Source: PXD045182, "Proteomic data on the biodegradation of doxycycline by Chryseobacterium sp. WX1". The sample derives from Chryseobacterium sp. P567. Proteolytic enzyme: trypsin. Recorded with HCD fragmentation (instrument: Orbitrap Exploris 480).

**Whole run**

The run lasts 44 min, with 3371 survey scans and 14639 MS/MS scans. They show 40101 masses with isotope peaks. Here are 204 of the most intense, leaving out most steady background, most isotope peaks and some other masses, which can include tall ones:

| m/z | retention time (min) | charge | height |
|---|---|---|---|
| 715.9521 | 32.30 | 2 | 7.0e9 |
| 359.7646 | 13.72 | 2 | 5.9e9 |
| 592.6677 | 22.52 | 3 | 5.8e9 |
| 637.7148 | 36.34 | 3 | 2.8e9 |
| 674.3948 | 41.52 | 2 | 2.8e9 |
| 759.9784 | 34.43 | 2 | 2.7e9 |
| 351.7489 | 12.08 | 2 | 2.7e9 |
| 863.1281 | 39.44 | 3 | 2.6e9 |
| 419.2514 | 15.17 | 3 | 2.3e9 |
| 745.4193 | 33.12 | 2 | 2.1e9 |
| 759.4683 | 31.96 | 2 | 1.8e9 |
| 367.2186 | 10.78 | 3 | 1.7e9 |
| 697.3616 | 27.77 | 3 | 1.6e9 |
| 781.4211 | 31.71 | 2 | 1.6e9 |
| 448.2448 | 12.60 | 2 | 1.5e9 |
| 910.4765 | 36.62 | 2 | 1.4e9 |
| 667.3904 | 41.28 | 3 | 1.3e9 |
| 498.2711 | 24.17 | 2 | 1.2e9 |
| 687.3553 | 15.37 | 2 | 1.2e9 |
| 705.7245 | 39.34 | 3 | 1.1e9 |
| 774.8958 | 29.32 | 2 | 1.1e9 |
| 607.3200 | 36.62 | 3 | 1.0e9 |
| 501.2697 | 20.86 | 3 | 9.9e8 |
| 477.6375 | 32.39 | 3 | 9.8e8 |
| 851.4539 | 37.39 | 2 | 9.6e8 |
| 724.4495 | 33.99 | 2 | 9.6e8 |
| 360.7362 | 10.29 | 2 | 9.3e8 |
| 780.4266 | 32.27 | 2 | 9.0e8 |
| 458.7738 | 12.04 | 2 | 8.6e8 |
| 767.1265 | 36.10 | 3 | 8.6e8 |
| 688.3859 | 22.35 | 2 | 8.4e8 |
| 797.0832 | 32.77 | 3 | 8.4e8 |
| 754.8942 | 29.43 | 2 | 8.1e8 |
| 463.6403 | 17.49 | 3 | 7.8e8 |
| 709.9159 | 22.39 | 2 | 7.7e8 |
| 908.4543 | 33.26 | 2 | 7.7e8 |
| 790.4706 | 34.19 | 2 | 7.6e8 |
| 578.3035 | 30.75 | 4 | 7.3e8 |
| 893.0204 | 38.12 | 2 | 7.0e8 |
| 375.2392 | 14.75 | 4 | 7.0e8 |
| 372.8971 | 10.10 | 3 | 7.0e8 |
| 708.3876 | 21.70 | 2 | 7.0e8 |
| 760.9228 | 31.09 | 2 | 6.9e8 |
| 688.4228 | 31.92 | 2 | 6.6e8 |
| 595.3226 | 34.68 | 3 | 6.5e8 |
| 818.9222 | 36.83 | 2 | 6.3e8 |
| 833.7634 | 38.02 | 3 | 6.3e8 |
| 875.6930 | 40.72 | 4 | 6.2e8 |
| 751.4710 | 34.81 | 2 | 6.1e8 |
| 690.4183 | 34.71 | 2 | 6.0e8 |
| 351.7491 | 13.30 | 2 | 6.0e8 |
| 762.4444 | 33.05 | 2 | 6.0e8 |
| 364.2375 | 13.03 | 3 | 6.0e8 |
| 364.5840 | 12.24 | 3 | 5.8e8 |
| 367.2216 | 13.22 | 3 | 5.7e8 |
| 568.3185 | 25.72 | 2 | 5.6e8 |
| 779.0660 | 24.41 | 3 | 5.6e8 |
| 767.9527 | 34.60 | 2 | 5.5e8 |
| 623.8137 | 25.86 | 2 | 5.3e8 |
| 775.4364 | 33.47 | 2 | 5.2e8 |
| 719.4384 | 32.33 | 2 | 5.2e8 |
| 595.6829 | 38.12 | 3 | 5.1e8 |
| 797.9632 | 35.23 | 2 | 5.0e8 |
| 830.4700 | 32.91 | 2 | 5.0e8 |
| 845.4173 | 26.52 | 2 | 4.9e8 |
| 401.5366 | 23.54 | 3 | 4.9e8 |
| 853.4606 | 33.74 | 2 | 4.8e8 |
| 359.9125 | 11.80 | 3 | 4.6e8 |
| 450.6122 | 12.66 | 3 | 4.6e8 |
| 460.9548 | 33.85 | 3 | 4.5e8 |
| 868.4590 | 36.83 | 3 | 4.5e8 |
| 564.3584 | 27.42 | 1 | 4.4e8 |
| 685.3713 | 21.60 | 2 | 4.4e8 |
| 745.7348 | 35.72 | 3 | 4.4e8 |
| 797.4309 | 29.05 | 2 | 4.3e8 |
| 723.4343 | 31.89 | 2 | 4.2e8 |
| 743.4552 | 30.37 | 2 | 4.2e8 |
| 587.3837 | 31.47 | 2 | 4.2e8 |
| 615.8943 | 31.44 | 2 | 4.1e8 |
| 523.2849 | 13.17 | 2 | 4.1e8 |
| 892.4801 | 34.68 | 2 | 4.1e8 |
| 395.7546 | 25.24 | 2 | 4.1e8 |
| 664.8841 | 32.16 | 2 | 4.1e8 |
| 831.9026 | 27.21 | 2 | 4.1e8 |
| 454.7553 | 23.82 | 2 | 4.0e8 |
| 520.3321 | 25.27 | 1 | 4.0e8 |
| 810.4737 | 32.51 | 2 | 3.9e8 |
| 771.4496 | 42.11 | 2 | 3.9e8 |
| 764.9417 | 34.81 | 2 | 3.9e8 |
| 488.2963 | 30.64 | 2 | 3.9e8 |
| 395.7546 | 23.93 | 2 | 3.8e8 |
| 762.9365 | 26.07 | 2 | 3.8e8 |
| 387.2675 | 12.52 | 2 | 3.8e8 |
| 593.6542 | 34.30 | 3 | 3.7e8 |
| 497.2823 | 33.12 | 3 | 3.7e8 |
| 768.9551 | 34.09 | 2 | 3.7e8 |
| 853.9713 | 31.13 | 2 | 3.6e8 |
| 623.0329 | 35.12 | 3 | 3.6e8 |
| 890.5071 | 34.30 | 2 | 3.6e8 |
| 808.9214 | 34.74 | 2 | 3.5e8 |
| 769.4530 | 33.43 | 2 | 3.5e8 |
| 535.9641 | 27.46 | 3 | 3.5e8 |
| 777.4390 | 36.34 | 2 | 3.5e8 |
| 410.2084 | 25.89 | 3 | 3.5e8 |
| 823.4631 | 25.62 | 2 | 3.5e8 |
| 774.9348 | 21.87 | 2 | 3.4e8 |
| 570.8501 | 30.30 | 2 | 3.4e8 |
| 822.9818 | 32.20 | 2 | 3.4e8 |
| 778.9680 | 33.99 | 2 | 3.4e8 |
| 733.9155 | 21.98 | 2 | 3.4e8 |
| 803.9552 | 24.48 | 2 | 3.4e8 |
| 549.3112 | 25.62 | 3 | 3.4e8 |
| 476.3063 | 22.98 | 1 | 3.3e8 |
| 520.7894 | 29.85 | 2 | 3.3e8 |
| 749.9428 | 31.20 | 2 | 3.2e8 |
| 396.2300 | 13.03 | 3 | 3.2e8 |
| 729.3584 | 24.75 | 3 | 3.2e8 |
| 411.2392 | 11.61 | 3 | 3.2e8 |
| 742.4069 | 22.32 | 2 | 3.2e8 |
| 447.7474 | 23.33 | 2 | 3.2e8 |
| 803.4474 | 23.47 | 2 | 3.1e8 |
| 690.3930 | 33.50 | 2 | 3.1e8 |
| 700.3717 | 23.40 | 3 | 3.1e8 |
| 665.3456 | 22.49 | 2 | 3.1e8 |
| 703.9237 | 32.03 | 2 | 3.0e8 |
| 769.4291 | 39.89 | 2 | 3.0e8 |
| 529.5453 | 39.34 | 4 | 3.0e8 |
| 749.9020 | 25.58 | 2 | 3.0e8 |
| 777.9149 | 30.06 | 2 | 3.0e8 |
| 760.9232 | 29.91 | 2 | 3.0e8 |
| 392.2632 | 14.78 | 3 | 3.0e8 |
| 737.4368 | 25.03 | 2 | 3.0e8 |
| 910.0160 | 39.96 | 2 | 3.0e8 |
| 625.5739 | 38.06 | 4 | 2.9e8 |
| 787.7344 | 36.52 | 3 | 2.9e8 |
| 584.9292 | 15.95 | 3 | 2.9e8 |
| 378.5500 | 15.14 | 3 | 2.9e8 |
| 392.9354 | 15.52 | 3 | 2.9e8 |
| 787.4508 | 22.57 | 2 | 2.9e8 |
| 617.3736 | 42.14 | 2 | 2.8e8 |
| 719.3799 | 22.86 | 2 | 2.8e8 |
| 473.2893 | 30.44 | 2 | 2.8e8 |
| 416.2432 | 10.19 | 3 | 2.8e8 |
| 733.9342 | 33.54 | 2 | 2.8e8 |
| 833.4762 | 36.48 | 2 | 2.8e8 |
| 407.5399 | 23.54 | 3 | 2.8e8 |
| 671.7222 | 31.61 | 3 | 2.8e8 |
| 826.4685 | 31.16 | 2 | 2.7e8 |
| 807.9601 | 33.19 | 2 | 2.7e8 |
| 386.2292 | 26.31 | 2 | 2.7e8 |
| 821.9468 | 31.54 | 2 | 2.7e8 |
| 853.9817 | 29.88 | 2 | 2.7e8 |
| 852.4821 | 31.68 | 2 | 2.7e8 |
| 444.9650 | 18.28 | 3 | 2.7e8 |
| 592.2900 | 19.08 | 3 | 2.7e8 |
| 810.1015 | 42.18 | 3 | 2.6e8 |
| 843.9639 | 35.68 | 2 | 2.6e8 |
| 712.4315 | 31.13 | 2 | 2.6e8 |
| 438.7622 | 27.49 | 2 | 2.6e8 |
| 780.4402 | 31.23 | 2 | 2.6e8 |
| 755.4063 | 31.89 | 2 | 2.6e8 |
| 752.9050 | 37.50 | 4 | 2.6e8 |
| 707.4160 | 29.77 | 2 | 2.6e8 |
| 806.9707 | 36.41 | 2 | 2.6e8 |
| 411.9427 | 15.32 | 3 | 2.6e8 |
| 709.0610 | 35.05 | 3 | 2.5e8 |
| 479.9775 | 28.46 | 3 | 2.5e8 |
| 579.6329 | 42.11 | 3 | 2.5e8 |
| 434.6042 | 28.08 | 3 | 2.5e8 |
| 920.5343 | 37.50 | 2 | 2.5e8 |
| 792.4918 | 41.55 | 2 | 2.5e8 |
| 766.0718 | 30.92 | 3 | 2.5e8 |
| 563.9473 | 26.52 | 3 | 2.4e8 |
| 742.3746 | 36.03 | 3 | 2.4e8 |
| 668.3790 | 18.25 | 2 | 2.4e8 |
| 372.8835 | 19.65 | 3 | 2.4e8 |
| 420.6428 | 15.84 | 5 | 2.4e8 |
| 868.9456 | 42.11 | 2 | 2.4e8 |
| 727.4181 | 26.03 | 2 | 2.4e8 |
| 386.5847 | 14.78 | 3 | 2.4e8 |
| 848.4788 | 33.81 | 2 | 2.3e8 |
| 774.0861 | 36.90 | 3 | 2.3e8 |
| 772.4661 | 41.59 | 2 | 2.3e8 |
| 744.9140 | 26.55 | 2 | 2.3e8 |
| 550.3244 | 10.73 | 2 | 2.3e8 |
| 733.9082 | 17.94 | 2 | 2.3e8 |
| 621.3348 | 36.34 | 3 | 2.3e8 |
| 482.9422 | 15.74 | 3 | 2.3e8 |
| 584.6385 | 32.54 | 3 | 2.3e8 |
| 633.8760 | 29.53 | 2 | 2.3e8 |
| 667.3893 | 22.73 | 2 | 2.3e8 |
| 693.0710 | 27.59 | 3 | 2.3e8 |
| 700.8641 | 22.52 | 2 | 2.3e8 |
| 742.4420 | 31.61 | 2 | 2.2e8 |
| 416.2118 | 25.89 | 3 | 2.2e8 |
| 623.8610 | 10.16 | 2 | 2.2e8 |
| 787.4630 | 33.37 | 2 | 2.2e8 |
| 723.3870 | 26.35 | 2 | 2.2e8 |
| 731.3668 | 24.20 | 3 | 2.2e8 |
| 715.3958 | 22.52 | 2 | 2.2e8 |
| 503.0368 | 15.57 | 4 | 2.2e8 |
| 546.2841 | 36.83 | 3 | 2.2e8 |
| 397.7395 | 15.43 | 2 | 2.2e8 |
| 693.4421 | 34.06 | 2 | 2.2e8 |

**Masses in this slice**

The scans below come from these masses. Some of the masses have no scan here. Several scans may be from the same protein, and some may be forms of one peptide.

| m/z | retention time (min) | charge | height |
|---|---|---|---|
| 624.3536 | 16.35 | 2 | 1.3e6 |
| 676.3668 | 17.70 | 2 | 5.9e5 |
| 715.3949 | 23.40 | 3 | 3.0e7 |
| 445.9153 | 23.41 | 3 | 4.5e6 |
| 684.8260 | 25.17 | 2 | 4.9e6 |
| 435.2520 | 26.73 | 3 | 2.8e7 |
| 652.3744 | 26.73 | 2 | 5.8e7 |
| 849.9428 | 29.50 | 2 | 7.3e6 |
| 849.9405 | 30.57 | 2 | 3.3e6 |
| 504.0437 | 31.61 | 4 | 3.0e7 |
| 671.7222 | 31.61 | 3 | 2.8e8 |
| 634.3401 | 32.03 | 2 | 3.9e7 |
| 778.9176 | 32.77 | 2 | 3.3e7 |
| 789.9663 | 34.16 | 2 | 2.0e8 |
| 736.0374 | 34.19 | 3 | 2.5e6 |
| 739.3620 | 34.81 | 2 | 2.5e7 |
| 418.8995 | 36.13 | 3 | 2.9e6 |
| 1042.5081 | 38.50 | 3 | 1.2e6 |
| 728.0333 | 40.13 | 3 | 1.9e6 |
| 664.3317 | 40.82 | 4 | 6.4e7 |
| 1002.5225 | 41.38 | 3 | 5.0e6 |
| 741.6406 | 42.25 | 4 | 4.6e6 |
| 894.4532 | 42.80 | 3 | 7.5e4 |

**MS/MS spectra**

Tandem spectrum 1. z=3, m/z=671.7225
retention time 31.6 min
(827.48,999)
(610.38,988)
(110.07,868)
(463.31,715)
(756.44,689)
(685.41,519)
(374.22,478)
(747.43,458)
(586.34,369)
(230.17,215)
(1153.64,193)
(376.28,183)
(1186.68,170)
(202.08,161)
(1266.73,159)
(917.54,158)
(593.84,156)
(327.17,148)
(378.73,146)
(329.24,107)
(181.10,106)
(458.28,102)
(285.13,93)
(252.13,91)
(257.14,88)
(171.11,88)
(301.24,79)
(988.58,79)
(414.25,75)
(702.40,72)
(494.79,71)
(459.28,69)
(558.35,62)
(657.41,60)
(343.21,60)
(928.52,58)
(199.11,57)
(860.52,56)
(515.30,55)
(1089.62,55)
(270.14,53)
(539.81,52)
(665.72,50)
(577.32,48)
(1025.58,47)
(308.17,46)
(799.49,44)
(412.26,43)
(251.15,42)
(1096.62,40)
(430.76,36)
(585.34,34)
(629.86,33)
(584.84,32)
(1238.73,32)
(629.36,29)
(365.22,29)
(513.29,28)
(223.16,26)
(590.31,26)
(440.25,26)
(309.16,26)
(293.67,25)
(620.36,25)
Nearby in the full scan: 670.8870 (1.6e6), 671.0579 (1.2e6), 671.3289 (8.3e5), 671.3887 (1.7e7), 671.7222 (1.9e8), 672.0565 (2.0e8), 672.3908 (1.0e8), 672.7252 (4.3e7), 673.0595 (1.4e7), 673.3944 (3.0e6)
Proposed sequence: (tmt)-VEGAVAAPTAGLHFSK(tmt)
How sure: almost certain
Could also be: none found
Protein: S-adenosylmethionine:tRNA ribosyltransferase-isomerase (queA, A0A411DME1, Chryseobacterium indologenes)
Assignments:
110.07  imm(H)
171.11  AV internal
181.10  PT-H2O internal
199.11  PT internal
223.16  y2-H2O 2+
230.17  tag ion
251.15  LH internal
252.13  APT-H2O internal
257.14  HF-CO internal
270.14  APT internal
285.13  HF internal
301.24  a1
308.17  GLH internal
327.17  PTAG internal
329.24  b1
365.22  y4-H2O 2+
374.22  y4 2+
376.28  y1
430.76  y5 2+
440.25  PTAGL internal
458.28  b2
459.28  y6 2+
463.31  y2
494.79  y7 2+
515.30  b3
558.35  a4
584.84  y9-H2O 2+
585.34  y9-H2O 2+ iso1
586.34  b4
593.84  y9 2+
610.38  y3
620.36  y10-H2O 2+
629.36  y10 2+
629.86  y10 2+ iso1
657.41  a5
665.72  parent-H2O 3+
685.41  b5
702.40  b13 2+
747.43  y4
756.44  b6
799.49  a7
827.48  b7
860.52  y5
917.54  y6
988.58  y7
1025.58  b9
1089.62  y8
1096.62  b10
1153.64  b11
1186.68  y9
1238.73  a12
1266.73  b12

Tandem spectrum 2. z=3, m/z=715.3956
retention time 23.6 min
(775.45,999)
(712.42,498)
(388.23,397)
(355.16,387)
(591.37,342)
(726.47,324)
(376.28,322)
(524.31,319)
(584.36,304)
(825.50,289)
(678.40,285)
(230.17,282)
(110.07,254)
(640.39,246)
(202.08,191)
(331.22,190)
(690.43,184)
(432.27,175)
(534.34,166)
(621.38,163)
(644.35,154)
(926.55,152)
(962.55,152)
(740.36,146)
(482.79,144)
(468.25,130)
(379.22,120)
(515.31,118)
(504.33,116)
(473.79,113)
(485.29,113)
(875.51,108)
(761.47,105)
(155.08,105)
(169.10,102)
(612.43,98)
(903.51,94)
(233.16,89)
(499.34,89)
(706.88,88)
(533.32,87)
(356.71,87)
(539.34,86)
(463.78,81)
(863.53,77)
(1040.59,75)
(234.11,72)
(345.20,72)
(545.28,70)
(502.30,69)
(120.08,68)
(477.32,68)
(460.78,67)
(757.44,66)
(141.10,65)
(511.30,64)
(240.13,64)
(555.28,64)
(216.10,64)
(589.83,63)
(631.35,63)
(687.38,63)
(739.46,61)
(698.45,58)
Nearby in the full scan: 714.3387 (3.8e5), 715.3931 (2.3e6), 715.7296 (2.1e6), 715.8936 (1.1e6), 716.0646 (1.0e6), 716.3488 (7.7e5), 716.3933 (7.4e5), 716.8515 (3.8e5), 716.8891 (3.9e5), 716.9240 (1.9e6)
Proposed sequence: (tmt)-TPGVQITNNSGAPGSGTK(tmt)
How sure: almost certain
Could also be: none found
Protein: SusC/RagA family TonB-linked outer membrane protein (EG352_00080, A0A4U8VJA6, Chryseobacterium indologenes)
Assignments:
141.10  AP-CO internal
155.08  PG internal
169.10  AP internal
216.10  TN internal
230.17  tag ion
331.22  b1
376.28  y1
379.22  y6-H2O 2+
388.23  y6 2+
477.32  y2
485.29  b3
534.34  y3
584.36  b4
621.38  y4
678.40  y5
712.42  b5
757.44  y6-H2O
775.45  y6
825.50  b6
903.51  y8
926.55  b7
1040.59  b8

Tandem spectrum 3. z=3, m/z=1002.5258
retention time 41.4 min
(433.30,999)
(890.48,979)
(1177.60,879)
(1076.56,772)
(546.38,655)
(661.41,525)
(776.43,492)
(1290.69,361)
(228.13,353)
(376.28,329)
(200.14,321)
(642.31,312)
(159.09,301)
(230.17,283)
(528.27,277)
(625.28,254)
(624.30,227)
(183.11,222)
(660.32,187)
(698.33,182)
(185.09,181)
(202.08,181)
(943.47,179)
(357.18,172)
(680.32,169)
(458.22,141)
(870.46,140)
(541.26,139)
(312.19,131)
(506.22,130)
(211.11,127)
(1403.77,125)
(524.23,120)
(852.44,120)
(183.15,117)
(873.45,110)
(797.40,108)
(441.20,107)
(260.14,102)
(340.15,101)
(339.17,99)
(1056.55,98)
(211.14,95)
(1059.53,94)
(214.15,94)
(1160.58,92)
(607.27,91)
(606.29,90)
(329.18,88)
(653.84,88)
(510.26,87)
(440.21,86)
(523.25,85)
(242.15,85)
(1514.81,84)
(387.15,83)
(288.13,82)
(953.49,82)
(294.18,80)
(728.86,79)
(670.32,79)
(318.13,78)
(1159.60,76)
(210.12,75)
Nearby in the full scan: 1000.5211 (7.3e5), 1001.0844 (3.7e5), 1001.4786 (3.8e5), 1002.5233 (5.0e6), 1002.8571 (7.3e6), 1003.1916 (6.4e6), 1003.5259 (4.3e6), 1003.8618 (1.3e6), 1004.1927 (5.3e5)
Proposed sequence: QVETTTPITTDSTVQLLTWNDDLGK(tmt)
How sure: almost certain
Could also be: none found
Protein: Threonine--tRNA ligase (thrS, A0A411DN11, Chryseobacterium indologenes)
Assignments:
159.09  imm(W)
183.15  PI-CO internal
200.14  a2
210.12  b2-H2O
211.11  b2-NH3
211.14  PI internal
214.15  QL-CO internal
228.13  b2
230.17  tag ion
242.15  QL internal
260.14  TW-CO internal
288.13  TW internal
294.18  TPI-H2O internal
312.19  TPI internal
318.13  TTD internal
329.18  a3
339.17  b3-H2O
340.15  b3-NH3
357.18  b3
376.28  y1
433.30  y2
440.21  b4-H2O
441.20  b4-NH3
458.22  b4
528.27  PITTD internal
541.26  b5-H2O
546.38  y3
642.31  b6-H2O
660.32  b6
661.41  y4
776.43  y5
852.44  b8-H2O
870.46  b8
873.45  y6-NH3
890.48  y6
953.49  b9-H2O
1059.53  y7-NH3
1076.56  y7
1159.60  y8-H2O
1160.58  y8-NH3
1177.60  y8
1290.69  y9
1403.77  y10
1514.81  y11-NH3

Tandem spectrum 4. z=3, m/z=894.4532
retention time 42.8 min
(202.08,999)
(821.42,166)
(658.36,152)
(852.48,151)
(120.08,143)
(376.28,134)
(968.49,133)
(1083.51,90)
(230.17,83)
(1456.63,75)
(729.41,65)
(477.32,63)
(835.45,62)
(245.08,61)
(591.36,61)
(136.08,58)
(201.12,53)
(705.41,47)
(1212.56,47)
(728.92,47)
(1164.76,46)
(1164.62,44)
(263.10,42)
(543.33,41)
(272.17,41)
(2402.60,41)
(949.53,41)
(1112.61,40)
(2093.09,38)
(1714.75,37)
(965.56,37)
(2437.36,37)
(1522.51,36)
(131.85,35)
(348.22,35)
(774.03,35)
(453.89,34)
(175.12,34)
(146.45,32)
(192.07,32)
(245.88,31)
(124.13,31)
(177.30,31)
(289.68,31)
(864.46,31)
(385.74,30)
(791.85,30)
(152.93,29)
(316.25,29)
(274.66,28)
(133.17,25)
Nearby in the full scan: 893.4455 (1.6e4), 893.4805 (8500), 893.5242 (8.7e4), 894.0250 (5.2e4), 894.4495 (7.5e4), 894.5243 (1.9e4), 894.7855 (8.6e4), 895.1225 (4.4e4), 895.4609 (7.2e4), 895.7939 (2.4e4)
Proposed sequence: (tmt)-DVVDYFDEEDLFIFNNTK(tmt)
How sure: almost certain
Could also be: none found
Protein: S-adenosylmethionine:tRNA ribosyltransferase-isomerase (queA, A0A411DME1, Chryseobacterium indologenes)
Assignments:
120.08  imm(F)
136.08  imm(Y)
230.17  tag ion
376.28  y1
477.32  y2
543.33  b3
591.36  y3
658.36  b4
705.41  y4
821.42  b5
835.45  y5-NH3
852.48  y5
965.56  y6
968.49  b6
1083.51  b7
1112.61  y7
1212.56  b8
1456.63  b10

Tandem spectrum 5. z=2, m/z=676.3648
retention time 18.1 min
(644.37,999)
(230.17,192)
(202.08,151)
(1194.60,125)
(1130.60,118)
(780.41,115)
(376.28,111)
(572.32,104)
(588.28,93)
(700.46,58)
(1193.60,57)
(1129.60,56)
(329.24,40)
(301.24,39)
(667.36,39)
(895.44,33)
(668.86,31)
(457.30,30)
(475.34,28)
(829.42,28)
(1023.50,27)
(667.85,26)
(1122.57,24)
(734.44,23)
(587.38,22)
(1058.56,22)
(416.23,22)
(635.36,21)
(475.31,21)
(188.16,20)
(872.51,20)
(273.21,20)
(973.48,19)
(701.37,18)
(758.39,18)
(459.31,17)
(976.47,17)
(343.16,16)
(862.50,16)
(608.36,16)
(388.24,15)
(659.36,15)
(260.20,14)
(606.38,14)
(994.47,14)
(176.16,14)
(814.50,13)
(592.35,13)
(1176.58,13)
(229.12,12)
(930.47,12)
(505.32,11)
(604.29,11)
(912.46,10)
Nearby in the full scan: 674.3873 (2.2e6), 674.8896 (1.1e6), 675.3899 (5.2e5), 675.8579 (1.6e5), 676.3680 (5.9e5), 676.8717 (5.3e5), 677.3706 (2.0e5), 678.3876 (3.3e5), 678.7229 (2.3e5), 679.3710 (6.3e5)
Proposed sequence: (tmt)-GEGDLGAM(ox)K(tmt)
How sure: highly likely
Could also be: none found
Protein: Threonine--tRNA ligase (thrS, A0A411DN11, Chryseobacterium indologenes)
Assignments:
230.17  tag ion
376.28  y1
388.24  a2
416.23  b2
459.31  y2-CH4SO
588.28  b4
644.37  parent-CH4SO 2+
667.36  parent-H2O 2+
667.85  parent-NH3 2+
700.46  y5-CH4SO
701.37  b5
758.39  b6
829.42  b7
872.51  y7-CH4SO
912.46  b8-CH4SO
976.47  b8

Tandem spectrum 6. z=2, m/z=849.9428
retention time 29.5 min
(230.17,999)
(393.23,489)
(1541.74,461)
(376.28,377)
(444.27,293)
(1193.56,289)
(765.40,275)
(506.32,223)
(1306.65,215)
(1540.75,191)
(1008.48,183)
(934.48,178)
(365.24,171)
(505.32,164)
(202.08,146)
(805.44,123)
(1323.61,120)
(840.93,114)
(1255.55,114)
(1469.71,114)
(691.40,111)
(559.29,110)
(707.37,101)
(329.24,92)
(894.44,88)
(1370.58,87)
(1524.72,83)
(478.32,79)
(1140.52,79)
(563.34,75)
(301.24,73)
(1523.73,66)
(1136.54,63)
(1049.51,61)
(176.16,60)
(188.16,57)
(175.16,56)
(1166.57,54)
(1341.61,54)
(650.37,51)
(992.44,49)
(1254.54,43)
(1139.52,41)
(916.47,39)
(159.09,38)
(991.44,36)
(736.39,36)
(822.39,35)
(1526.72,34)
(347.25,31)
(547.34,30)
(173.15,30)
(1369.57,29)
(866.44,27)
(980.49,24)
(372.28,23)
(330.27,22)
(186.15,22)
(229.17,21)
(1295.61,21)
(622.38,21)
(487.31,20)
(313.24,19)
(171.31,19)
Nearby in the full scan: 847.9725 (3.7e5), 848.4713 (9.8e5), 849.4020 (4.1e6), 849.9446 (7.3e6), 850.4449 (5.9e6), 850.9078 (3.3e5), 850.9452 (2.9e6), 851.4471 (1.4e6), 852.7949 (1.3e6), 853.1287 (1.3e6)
Proposed sequence: (tmt)-YIGSDENWEK(tmt)
How sure: almost certain
Could also be: none found
Protein: Threonine--tRNA ligase (thrS, A0A411DN11, Chryseobacterium indologenes)
Assignments:
159.09  imm(W)
230.17  tag ion
365.24  a1
376.28  y1
393.23  b1
478.32  a2
487.31  y2-H2O
505.32  y2
506.32  b2
563.34  b3
622.38  a4
650.37  b4
691.40  y3
765.40  b5
805.44  y4
840.93  parent-H2O 2+
866.44  a6
894.44  b6
916.47  y5-H2O
934.48  y5
980.49  a7
1008.48  b7
1049.51  y6
1136.54  y7
1193.56  y8
1295.61  a9
1306.65  y9
1323.61  b9

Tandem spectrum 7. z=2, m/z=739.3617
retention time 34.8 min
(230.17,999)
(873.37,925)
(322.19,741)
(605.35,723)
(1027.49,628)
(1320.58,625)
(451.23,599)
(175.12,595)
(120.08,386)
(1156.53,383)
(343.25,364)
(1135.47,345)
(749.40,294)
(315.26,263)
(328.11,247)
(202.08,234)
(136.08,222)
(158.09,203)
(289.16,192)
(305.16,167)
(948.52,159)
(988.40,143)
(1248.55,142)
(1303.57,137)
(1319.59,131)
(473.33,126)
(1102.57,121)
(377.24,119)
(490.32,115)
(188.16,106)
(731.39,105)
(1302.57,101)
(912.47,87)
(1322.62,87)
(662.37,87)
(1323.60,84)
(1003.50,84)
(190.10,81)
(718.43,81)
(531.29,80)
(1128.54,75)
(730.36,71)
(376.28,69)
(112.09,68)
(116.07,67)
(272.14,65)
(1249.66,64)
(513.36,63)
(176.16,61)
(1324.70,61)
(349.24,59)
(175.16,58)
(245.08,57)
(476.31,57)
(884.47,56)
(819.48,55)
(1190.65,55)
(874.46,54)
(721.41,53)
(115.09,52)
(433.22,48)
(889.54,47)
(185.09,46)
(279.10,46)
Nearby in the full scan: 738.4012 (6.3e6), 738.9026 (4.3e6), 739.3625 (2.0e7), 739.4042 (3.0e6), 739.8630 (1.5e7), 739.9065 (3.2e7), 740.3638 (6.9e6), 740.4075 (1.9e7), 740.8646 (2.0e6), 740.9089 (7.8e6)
Proposed sequence: (tmt)-LFDGSYDEFR
How sure: almost certain
Could also be: none found
Protein: S-adenosylmethionine:tRNA ribosyltransferase-isomerase (queA, A0A411DME1, Chryseobacterium indologenes)
Assignments:
112.09  imm(R-NH3)
120.08  imm(F)
136.08  imm(Y)
158.09  y1-NH3
175.12  y1
230.17  tag ion
245.08  DE internal
279.10  YD internal
305.16  y2-NH3
315.26  a1
322.19  y2
343.25  b1
433.22  y3-H2O
451.23  y3
490.32  b2
605.35  b3
662.37  b4
730.36  parent-H2O 2+
731.39  b5-H2O
749.40  b5
873.37  y7
884.47  a6
912.47  b6
988.40  y8
1027.49  b7
1128.54  a8
1135.47  y9
1156.53  b8

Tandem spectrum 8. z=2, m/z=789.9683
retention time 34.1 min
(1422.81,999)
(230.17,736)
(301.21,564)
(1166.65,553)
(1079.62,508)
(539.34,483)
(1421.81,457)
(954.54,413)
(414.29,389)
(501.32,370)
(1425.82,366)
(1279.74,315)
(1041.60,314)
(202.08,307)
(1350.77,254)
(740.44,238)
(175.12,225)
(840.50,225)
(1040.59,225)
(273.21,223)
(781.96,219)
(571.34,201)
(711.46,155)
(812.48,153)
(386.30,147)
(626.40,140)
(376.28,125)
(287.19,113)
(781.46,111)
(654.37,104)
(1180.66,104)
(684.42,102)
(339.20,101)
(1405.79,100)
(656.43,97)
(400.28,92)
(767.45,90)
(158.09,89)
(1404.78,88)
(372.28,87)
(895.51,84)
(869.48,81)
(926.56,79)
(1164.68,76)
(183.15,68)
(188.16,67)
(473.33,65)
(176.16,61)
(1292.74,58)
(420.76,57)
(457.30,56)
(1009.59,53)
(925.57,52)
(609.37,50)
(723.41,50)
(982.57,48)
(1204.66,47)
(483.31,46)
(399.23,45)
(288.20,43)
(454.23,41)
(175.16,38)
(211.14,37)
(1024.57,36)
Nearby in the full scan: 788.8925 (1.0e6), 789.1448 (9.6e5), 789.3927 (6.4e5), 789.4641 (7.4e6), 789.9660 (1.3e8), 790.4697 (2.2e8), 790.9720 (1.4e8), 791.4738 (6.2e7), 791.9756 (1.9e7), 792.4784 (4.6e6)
Proposed sequence: (tmt)-GLGNIQLDYK(tmt)
How sure: almost certain
Could also be: none found
Protein: SusC/RagA family TonB-linked outer membrane protein (EG352_00080, A0A4U8VJA6, Chryseobacterium indologenes)
Assignments:
230.17  tag ion
287.19  b1
372.28  a2
376.28  y1
400.28  b2
457.30  b3
539.34  y2
571.34  b4
654.37  y3
656.43  a5
684.42  b5
767.45  y4
812.48  b6
895.51  y5
925.57  b7
1040.59  b8
1292.74  y9

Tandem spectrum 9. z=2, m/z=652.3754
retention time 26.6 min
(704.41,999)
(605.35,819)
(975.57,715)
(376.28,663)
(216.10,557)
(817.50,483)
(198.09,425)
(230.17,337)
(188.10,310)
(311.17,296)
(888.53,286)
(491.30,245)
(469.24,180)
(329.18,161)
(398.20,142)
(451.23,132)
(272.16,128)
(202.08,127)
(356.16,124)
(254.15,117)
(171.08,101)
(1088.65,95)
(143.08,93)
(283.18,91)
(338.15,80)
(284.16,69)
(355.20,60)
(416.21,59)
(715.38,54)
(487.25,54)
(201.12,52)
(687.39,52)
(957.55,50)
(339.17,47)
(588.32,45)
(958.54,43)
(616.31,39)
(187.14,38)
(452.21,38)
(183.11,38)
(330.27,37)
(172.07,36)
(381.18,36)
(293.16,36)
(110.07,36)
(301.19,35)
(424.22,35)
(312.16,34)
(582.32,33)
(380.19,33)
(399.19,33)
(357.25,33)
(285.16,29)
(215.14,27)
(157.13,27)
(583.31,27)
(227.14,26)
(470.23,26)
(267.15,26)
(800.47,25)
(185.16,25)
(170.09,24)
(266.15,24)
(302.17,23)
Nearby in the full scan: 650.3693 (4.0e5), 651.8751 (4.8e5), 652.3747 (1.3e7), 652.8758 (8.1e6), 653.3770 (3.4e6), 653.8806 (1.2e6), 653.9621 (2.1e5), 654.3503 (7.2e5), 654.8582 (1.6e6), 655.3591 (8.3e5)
Proposed sequence: NTISAIVNDK(tmt)
How sure: almost certain
Could also be: none found
Protein: Threonine--tRNA ligase (thrS, A0A411DN11, Chryseobacterium indologenes)
Assignments:
183.11  IS-H2O internal
187.14  TI-CO internal
188.10  a2
198.09  b2-H2O
201.12  IS internal
215.14  TI internal
216.10  b2
230.17  tag ion
254.15  ISA-H2O internal
272.16  ISA internal
284.16  TIS-H2O internal
301.19  a3
302.17  TIS internal
311.17  b3-H2O
312.16  b3-NH3
329.18  b3
376.28  y1
398.20  b4-H2O
399.19  b4-NH3
416.21  b4
469.24  b5-H2O
470.23  b5-NH3
487.25  b5
491.30  y2
582.32  b6-H2O
583.31  b6-NH3
588.32  y3-NH3
605.35  y3
687.39  y4-NH3
704.41  y4
800.47  y5-NH3
817.50  y5
888.53  y6
957.55  y7-H2O
958.54  y7-NH3
975.57  y7
1088.65  y8

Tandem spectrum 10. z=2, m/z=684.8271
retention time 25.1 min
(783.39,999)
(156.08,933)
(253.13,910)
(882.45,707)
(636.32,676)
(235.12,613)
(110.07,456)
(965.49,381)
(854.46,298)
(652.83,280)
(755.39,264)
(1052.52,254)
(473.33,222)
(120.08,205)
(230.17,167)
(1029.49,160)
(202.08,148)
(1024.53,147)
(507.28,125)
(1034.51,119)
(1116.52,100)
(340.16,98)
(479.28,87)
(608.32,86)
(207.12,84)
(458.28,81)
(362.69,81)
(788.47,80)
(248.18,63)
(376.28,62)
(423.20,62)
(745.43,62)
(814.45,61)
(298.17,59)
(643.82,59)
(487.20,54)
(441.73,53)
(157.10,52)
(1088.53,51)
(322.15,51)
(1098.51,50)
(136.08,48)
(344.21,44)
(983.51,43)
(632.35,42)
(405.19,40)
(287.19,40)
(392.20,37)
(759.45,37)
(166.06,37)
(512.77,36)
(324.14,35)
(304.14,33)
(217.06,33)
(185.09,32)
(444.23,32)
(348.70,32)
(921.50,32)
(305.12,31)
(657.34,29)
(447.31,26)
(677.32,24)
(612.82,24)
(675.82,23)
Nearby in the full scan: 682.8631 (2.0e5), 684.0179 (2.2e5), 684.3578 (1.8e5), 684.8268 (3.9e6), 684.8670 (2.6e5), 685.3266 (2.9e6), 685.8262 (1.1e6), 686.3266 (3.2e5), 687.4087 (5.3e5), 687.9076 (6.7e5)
Proposed sequence: (tmt)-GGYEFVM(ox)SPH
How sure: almost certain
Could also be: none found
Protein: Threonine--tRNA ligase (thrS, A0A411DN11, Chryseobacterium indologenes)
Assignments:
110.07  imm(H)
120.08  imm(F)
136.08  imm(Y)
156.08  y1
157.10  SP-CO internal
185.09  SP internal
230.17  tag ion
235.12  y2-H2O
253.13  y2
287.19  b1
322.15  y3-H2O
340.16  y3
344.21  b2
423.20  y4-CH4SO
479.28  a3
487.20  y4
507.28  b3
608.32  a4
636.32  b4
652.83  parent-CH4SO 2+
675.82  parent-H2O 2+
755.39  a5
783.39  b5
854.46  a6
882.45  b6
965.49  b7-CH4SO
1029.49  b7
1052.52  b8-CH4SO
1088.53  a8
1098.51  b8-H2O
1116.52  b8

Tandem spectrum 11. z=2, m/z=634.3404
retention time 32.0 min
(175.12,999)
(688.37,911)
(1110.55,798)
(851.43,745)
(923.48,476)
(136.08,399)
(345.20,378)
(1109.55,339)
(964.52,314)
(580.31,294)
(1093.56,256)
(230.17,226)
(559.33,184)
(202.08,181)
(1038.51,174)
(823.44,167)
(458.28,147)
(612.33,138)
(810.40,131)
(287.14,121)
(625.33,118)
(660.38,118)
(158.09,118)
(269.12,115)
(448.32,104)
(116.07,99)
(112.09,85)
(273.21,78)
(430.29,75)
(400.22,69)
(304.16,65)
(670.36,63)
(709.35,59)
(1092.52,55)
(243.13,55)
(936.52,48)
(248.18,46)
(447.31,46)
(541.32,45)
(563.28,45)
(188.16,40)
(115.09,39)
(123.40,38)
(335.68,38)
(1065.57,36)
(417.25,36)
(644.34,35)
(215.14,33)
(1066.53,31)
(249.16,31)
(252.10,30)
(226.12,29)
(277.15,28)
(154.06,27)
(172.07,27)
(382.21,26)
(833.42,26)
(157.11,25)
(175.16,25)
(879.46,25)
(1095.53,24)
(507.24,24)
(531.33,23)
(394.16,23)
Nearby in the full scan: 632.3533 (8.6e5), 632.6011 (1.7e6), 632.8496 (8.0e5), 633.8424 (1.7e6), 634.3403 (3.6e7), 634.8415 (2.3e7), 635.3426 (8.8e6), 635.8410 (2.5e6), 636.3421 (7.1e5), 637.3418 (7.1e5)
Proposed sequence: (tmt)-DLTEYLER
How sure: almost certain
Could also be: none found
Protein: Threonine--tRNA ligase (thrS, A0A411DN11, Chryseobacterium indologenes)
Assignments:
112.09  imm(R-NH3)
136.08  imm(Y)
157.11  y1-H2O
158.09  y1-NH3
175.12  y1
215.14  LT internal
230.17  tag ion
243.13  LE internal
249.16  YL-CO internal
277.15  YL internal
287.14  y2-NH3
304.16  y2
345.20  b1
394.16  TEY internal
400.22  y3-NH3
417.25  y3
430.29  a2
458.28  b2
507.24  LTEY internal
531.33  a3
541.32  b3-H2O
559.33  b3
563.28  y4-NH3
580.31  y4
625.33  parent-H2O 2+
660.38  a4
670.36  b4-H2O
688.37  b4
709.35  y5
810.40  y6
823.44  a5
833.42  b5-H2O
851.43  b5
923.48  y7
936.52  a6
964.52  b6
1065.57  a7
1093.56  b7

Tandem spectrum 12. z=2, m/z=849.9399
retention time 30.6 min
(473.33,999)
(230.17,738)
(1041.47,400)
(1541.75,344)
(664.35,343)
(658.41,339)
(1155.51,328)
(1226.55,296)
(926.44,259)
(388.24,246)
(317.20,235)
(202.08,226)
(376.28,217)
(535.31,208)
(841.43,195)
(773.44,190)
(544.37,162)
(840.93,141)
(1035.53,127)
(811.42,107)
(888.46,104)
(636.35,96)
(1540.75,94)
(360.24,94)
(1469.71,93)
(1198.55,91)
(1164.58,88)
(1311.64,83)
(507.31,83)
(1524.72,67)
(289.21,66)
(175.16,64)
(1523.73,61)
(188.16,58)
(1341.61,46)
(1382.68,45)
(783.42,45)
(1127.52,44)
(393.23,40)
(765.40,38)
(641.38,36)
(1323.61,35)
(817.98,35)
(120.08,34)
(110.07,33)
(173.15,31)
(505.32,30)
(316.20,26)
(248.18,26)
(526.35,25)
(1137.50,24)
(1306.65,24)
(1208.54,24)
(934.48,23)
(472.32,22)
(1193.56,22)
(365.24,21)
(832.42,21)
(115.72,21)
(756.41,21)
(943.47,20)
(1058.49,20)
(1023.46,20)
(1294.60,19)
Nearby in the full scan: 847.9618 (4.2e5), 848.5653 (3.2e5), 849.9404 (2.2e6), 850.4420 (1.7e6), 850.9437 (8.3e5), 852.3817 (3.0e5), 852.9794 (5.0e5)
Same precursor as scan 6. Shared peaks include that scan's b1, b5, b9, y1, y2, y5, y8 and y9.
Proposed sequence: (tmt)-YIGSDENWEK(tmt)
How sure: highly likely
Could also be: none found
Protein: Threonine--tRNA ligase (thrS, A0A411DN11, Chryseobacterium indologenes)
Assignments:
230.17  tag ion
365.24  a1
376.28  y1
393.23  b1
505.32  y2
765.40  b5
840.93  parent-H2O 2+
841.43  parent-NH3 2+
934.48  y5
1193.56  y8
1306.65  y9
1323.61  b9

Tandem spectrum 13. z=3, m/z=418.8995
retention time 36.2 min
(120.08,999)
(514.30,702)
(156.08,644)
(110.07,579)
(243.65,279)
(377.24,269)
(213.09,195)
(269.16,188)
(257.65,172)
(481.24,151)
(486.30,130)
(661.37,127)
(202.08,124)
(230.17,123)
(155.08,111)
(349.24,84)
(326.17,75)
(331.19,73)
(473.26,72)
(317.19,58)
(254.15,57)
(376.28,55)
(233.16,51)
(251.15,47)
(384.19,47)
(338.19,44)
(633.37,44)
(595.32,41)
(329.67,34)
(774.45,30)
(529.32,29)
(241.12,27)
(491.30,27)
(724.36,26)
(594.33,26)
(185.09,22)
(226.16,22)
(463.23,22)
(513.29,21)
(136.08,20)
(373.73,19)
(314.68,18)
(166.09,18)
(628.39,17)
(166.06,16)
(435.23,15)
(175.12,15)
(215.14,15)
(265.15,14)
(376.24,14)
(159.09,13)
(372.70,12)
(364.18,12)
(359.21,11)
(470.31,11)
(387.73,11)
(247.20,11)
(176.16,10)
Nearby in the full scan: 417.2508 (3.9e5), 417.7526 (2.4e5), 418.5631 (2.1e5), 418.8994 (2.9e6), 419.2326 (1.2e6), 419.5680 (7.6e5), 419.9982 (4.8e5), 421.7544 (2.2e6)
Proposed sequence: (tmt)-FHFLPDLH
How sure: almost certain
Could also be: none found
Protein: SusC/RagA family TonB-linked outer membrane protein (EG352_00080, A0A4U8VJA6, Chryseobacterium indologenes)
Assignments:
110.07  imm(H)
120.08  imm(F)
156.08  y1
185.09  PD-CO internal
213.09  PD internal
230.17  tag ion
241.12  y4 2+
251.15  y2-H2O
257.65  b2 2+
269.16  y2
326.17  LPD internal
331.19  b3 2+
349.24  a1
377.24  b1
384.19  y3
387.73  b4 2+
463.23  y4-H2O
481.24  y4
486.30  a2
514.30  b2
594.33  y5
633.37  a3
661.37  b3
774.45  b4

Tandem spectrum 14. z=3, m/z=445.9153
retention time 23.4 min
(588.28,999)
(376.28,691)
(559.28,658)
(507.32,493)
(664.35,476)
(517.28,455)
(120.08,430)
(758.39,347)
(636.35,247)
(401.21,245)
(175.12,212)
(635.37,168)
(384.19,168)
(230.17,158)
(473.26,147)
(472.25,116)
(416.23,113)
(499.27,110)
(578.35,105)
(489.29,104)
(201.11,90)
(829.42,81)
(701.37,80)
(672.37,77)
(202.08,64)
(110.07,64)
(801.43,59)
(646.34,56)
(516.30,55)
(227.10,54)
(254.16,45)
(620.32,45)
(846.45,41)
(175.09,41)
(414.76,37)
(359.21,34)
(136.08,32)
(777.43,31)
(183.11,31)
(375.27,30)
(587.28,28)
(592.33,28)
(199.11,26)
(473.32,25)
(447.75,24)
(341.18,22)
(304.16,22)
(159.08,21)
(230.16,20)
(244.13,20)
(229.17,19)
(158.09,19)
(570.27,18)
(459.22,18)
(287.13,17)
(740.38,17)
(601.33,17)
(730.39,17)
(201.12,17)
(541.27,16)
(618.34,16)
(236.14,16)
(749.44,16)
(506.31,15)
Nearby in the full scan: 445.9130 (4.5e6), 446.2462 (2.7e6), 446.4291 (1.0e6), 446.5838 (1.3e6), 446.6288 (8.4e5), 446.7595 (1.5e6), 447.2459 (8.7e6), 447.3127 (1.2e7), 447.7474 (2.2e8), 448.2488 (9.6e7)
Compared with scan 5, the neutral mass is about 15.99 Da lighter. The peaks in common include that scan's b2, b4, b5, b6, b7 and y1.
Proposed sequence: (tmt)-GEGDLGAMK(tmt)
How sure: almost certain
Could also be: none found
Protein: Threonine--tRNA ligase (thrS, A0A411DN11, Chryseobacterium indologenes)
Assignments:
230.17  tag ion
254.16  y2 2+
376.28  y1
416.23  b2
473.26  b3
507.32  y2
570.27  b4-H2O
578.35  y3
588.28  b4
618.34  y4-NH3
635.37  y4
701.37  b5
730.39  a6
740.38  b6-H2O
758.39  b6
801.43  a7
829.42  b7
846.45  y6-NH3

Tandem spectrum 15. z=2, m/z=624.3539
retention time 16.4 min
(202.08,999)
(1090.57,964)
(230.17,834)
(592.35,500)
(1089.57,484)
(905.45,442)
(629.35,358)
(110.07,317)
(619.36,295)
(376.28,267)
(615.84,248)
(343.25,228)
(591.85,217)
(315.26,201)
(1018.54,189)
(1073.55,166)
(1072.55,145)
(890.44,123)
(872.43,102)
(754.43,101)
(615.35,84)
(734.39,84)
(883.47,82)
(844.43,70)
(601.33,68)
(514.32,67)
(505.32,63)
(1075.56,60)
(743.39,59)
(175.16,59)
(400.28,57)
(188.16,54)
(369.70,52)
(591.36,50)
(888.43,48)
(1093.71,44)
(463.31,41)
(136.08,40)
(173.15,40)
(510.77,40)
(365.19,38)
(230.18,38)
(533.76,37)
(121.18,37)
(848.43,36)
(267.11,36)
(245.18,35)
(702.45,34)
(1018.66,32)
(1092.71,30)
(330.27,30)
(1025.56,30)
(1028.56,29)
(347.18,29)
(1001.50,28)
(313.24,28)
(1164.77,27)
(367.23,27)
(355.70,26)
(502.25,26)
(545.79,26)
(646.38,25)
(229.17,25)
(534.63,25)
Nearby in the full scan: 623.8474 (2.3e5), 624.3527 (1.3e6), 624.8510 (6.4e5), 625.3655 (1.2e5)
Proposed sequence: (tmt)-IGNDNEK(tmt)
How sure: almost certain
Could also be: none found
Protein: Threonine--tRNA ligase (thrS, A0A411DN11, Chryseobacterium indologenes)
Assignments:
230.17  tag ion
315.26  a1
343.25  b1
376.28  y1
400.28  b2
505.32  y2
514.32  b3
615.35  parent-H2O 2+
615.84  parent-NH3 2+
619.36  y3
629.35  b4
734.39  y4
743.39  b5
844.43  a6
848.43  y5
872.43  b6
888.43  y6-NH3
905.45  y6

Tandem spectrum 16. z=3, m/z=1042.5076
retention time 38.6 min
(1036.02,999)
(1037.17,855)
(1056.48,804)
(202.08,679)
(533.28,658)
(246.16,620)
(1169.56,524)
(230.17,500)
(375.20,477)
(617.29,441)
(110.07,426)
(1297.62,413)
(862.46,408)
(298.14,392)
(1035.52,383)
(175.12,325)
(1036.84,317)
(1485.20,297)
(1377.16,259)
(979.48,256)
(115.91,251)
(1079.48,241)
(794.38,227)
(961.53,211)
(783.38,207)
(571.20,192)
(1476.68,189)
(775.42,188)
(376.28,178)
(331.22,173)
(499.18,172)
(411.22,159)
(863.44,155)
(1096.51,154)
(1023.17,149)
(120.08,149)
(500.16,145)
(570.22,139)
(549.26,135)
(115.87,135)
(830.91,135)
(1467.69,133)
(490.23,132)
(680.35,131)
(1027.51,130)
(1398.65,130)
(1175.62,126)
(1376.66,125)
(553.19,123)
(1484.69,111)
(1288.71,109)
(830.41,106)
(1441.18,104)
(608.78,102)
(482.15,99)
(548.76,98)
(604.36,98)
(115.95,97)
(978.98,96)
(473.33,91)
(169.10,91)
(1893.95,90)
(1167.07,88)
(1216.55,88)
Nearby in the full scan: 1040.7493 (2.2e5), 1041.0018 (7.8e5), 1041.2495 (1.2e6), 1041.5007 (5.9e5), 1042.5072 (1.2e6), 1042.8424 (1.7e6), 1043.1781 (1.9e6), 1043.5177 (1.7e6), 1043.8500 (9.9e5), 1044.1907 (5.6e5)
Proposed sequence: (tmt)-TSDFNFDLPAELLAEHPSEHRDEAR
How sure: almost certain
Could also be: none found
Protein: S-adenosylmethionine:tRNA ribosyltransferase-isomerase (queA, A0A411DME1, Chryseobacterium indologenes)
Assignments:
110.07  imm(H)
120.08  imm(F)
169.10  PA internal
175.12  y1
230.17  tag ion
246.16  y2
298.14  PAE internal
331.22  b1
375.20  y3
411.22  LPAE internal
490.23  y4
533.28  b3
548.76  y9 2+
608.78  y10-NH3 2+
617.29  y10 2+
680.35  b4
783.38  y6
794.38  b5
830.41  y14 2+
830.91  y14 2+ iso1
978.98  y17 2+
1035.52  y18 2+
1036.84  parent-NH3 3+
1037.17  parent-NH3 3+ iso1
1056.48  b7
1079.48  y9-NH3
1096.51  y9
1169.56  b8
1467.69  b24-NH3 2+

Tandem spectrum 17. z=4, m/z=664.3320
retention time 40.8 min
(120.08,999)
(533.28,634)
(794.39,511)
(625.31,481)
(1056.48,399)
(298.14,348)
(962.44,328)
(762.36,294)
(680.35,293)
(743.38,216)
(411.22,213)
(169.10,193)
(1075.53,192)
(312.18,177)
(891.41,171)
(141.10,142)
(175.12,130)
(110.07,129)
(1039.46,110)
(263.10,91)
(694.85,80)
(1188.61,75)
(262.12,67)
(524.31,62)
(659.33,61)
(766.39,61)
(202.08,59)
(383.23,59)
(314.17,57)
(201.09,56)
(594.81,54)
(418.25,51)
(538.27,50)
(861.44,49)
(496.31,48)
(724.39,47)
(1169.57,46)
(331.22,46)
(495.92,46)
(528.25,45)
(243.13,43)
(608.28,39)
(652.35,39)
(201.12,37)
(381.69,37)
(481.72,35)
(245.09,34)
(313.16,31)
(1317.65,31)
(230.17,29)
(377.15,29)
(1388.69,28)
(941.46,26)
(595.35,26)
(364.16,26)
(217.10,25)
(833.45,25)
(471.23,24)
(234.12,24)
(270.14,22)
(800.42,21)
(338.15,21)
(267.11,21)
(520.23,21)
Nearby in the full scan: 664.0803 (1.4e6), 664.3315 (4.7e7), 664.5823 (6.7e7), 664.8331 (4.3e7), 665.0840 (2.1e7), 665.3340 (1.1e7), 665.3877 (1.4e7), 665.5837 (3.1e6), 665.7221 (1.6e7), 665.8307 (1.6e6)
Against scan 16, the neutral mass is about 471.20 Da lighter. The peaks in common include scan 16's b1, b3, b4, b5, b7, b8 and y1. Moved by the same mass, divided by the ion's charge: that scan's y6 to 312.18 (y2 here), y9 to 625.31 (y5 here), y9 2+ to 313.16 (y5 2+ here), y10 2+ to 381.69 (y6 2+ here), y14 2+ to 594.81 (y10 2+ here).
Proposed sequence: (tmt)-TSDFNFDLPAELLAEHPSEHR
How sure: almost certain
Could also be: none found
Protein: S-adenosylmethionine:tRNA ribosyltransferase-isomerase (queA, A0A411DME1, Chryseobacterium indologenes)
Assignments:
110.07  imm(H)
120.08  imm(F)
141.10  PA-CO internal
169.10  PA internal
175.12  y1
201.09  AE internal
230.17  tag ion
234.12  FN-CO internal
243.13  EL internal
262.12  FN internal
263.10  DF internal
267.11  EH internal
298.14  PAE internal
312.18  y2
313.16  y5 2+
314.17  AEL internal
331.22  b1
338.15  AEH internal
377.15  DFN internal
381.69  y6 2+
411.22  LPAE internal
418.25  b2
481.72  y8 2+
495.92  y13 3+
524.31  PAELL internal
528.25  y4
533.28  b3
538.27  y9 2+
594.81  y10 2+
595.35  PAELLA internal
608.28  y5-NH3
625.31  y5
652.35  a4
659.33  y11 2+
680.35  b4
694.85  y12 2+
743.38  y13 2+
762.36  y6
766.39  a5
794.39  b5
891.41  y7
941.46  b6
962.44  y8
1039.46  b7-NH3
1056.48  b7
1075.53  y9
1169.57  b8
1188.61  y10
1317.65  y11
1388.69  y12

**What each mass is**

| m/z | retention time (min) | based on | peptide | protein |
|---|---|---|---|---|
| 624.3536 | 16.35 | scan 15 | (tmt)-IGNDNEK(tmt) | thrS |
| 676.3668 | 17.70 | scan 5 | (tmt)-GEGDLGAM(ox)K(tmt) | thrS |
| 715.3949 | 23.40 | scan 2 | (tmt)-TPGVQITNNSGAPGSGTK(tmt) | SusC/RagA family TonB-linked outer membrane protein (A0A4U8VJA6) |
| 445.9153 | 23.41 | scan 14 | (tmt)-GEGDLGAMK(tmt) | thrS |
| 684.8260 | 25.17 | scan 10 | (tmt)-GGYEFVM(ox)SPH | thrS |
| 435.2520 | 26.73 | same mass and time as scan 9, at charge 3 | NTISAIVNDK(tmt) | thrS |
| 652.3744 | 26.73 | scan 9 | NTISAIVNDK(tmt) | thrS |
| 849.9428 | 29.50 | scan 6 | (tmt)-YIGSDENWEK(tmt) | thrS |
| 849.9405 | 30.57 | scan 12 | (tmt)-YIGSDENWEK(tmt) | thrS |
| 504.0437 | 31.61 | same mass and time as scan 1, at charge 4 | (tmt)-VEGAVAAPTAGLHFSK(tmt) | queA |
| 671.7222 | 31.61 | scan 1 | (tmt)-VEGAVAAPTAGLHFSK(tmt) | queA |
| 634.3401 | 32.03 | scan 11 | (tmt)-DLTEYLER | thrS |
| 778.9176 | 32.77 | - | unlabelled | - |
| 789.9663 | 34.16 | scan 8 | (tmt)-GLGNIQLDYK(tmt) | SusC/RagA family TonB-linked outer membrane protein (A0A4U8VJA6) |
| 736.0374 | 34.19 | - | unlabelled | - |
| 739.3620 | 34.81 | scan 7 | (tmt)-LFDGSYDEFR | queA |
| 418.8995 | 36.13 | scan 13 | (tmt)-FHFLPDLH | SusC/RagA family TonB-linked outer membrane protein (A0A4U8VJA6) |
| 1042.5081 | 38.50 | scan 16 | (tmt)-TSDFNFDLPAELLAEHPSEHRDEAR | queA |
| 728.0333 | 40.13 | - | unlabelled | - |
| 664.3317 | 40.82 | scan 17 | (tmt)-TSDFNFDLPAELLAEHPSEHR | queA |
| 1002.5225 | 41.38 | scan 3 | QVETTTPITTDSTVQLLTWNDDLGK(tmt) | thrS |
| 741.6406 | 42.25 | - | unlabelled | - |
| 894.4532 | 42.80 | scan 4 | (tmt)-DVVDYFDEEDLFIFNNTK(tmt) | queA |

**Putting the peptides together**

- Scans 1, 4, 7, 16 and 17: 5 peptides of S-adenosylmethionine:tRNA ribosyltransferase-isomerase (queA, A0A411DME1, Chryseobacterium indologenes). These scans cover residues 3-27, 45-62, 136-145 and 179-194 of its 349 residues.
- Scans 2, 8 and 13: 3 peptides of SusC/RagA family TonB-linked outer membrane protein (EG352_00080, A0A4U8VJA6, Chryseobacterium indologenes). These scans cover residues 78-95 and 364-381 of its 919 residues.
- Scans 3, 5, 6, 9, 10, 11, 12, 14 and 15: 7 peptides of Threonine--tRNA ligase (thrS, A0A411DN11, Chryseobacterium indologenes). These scans cover residues 34-68, 225-232, 286-295, 432-441, 503-509 and 617-625 of its 639 residues.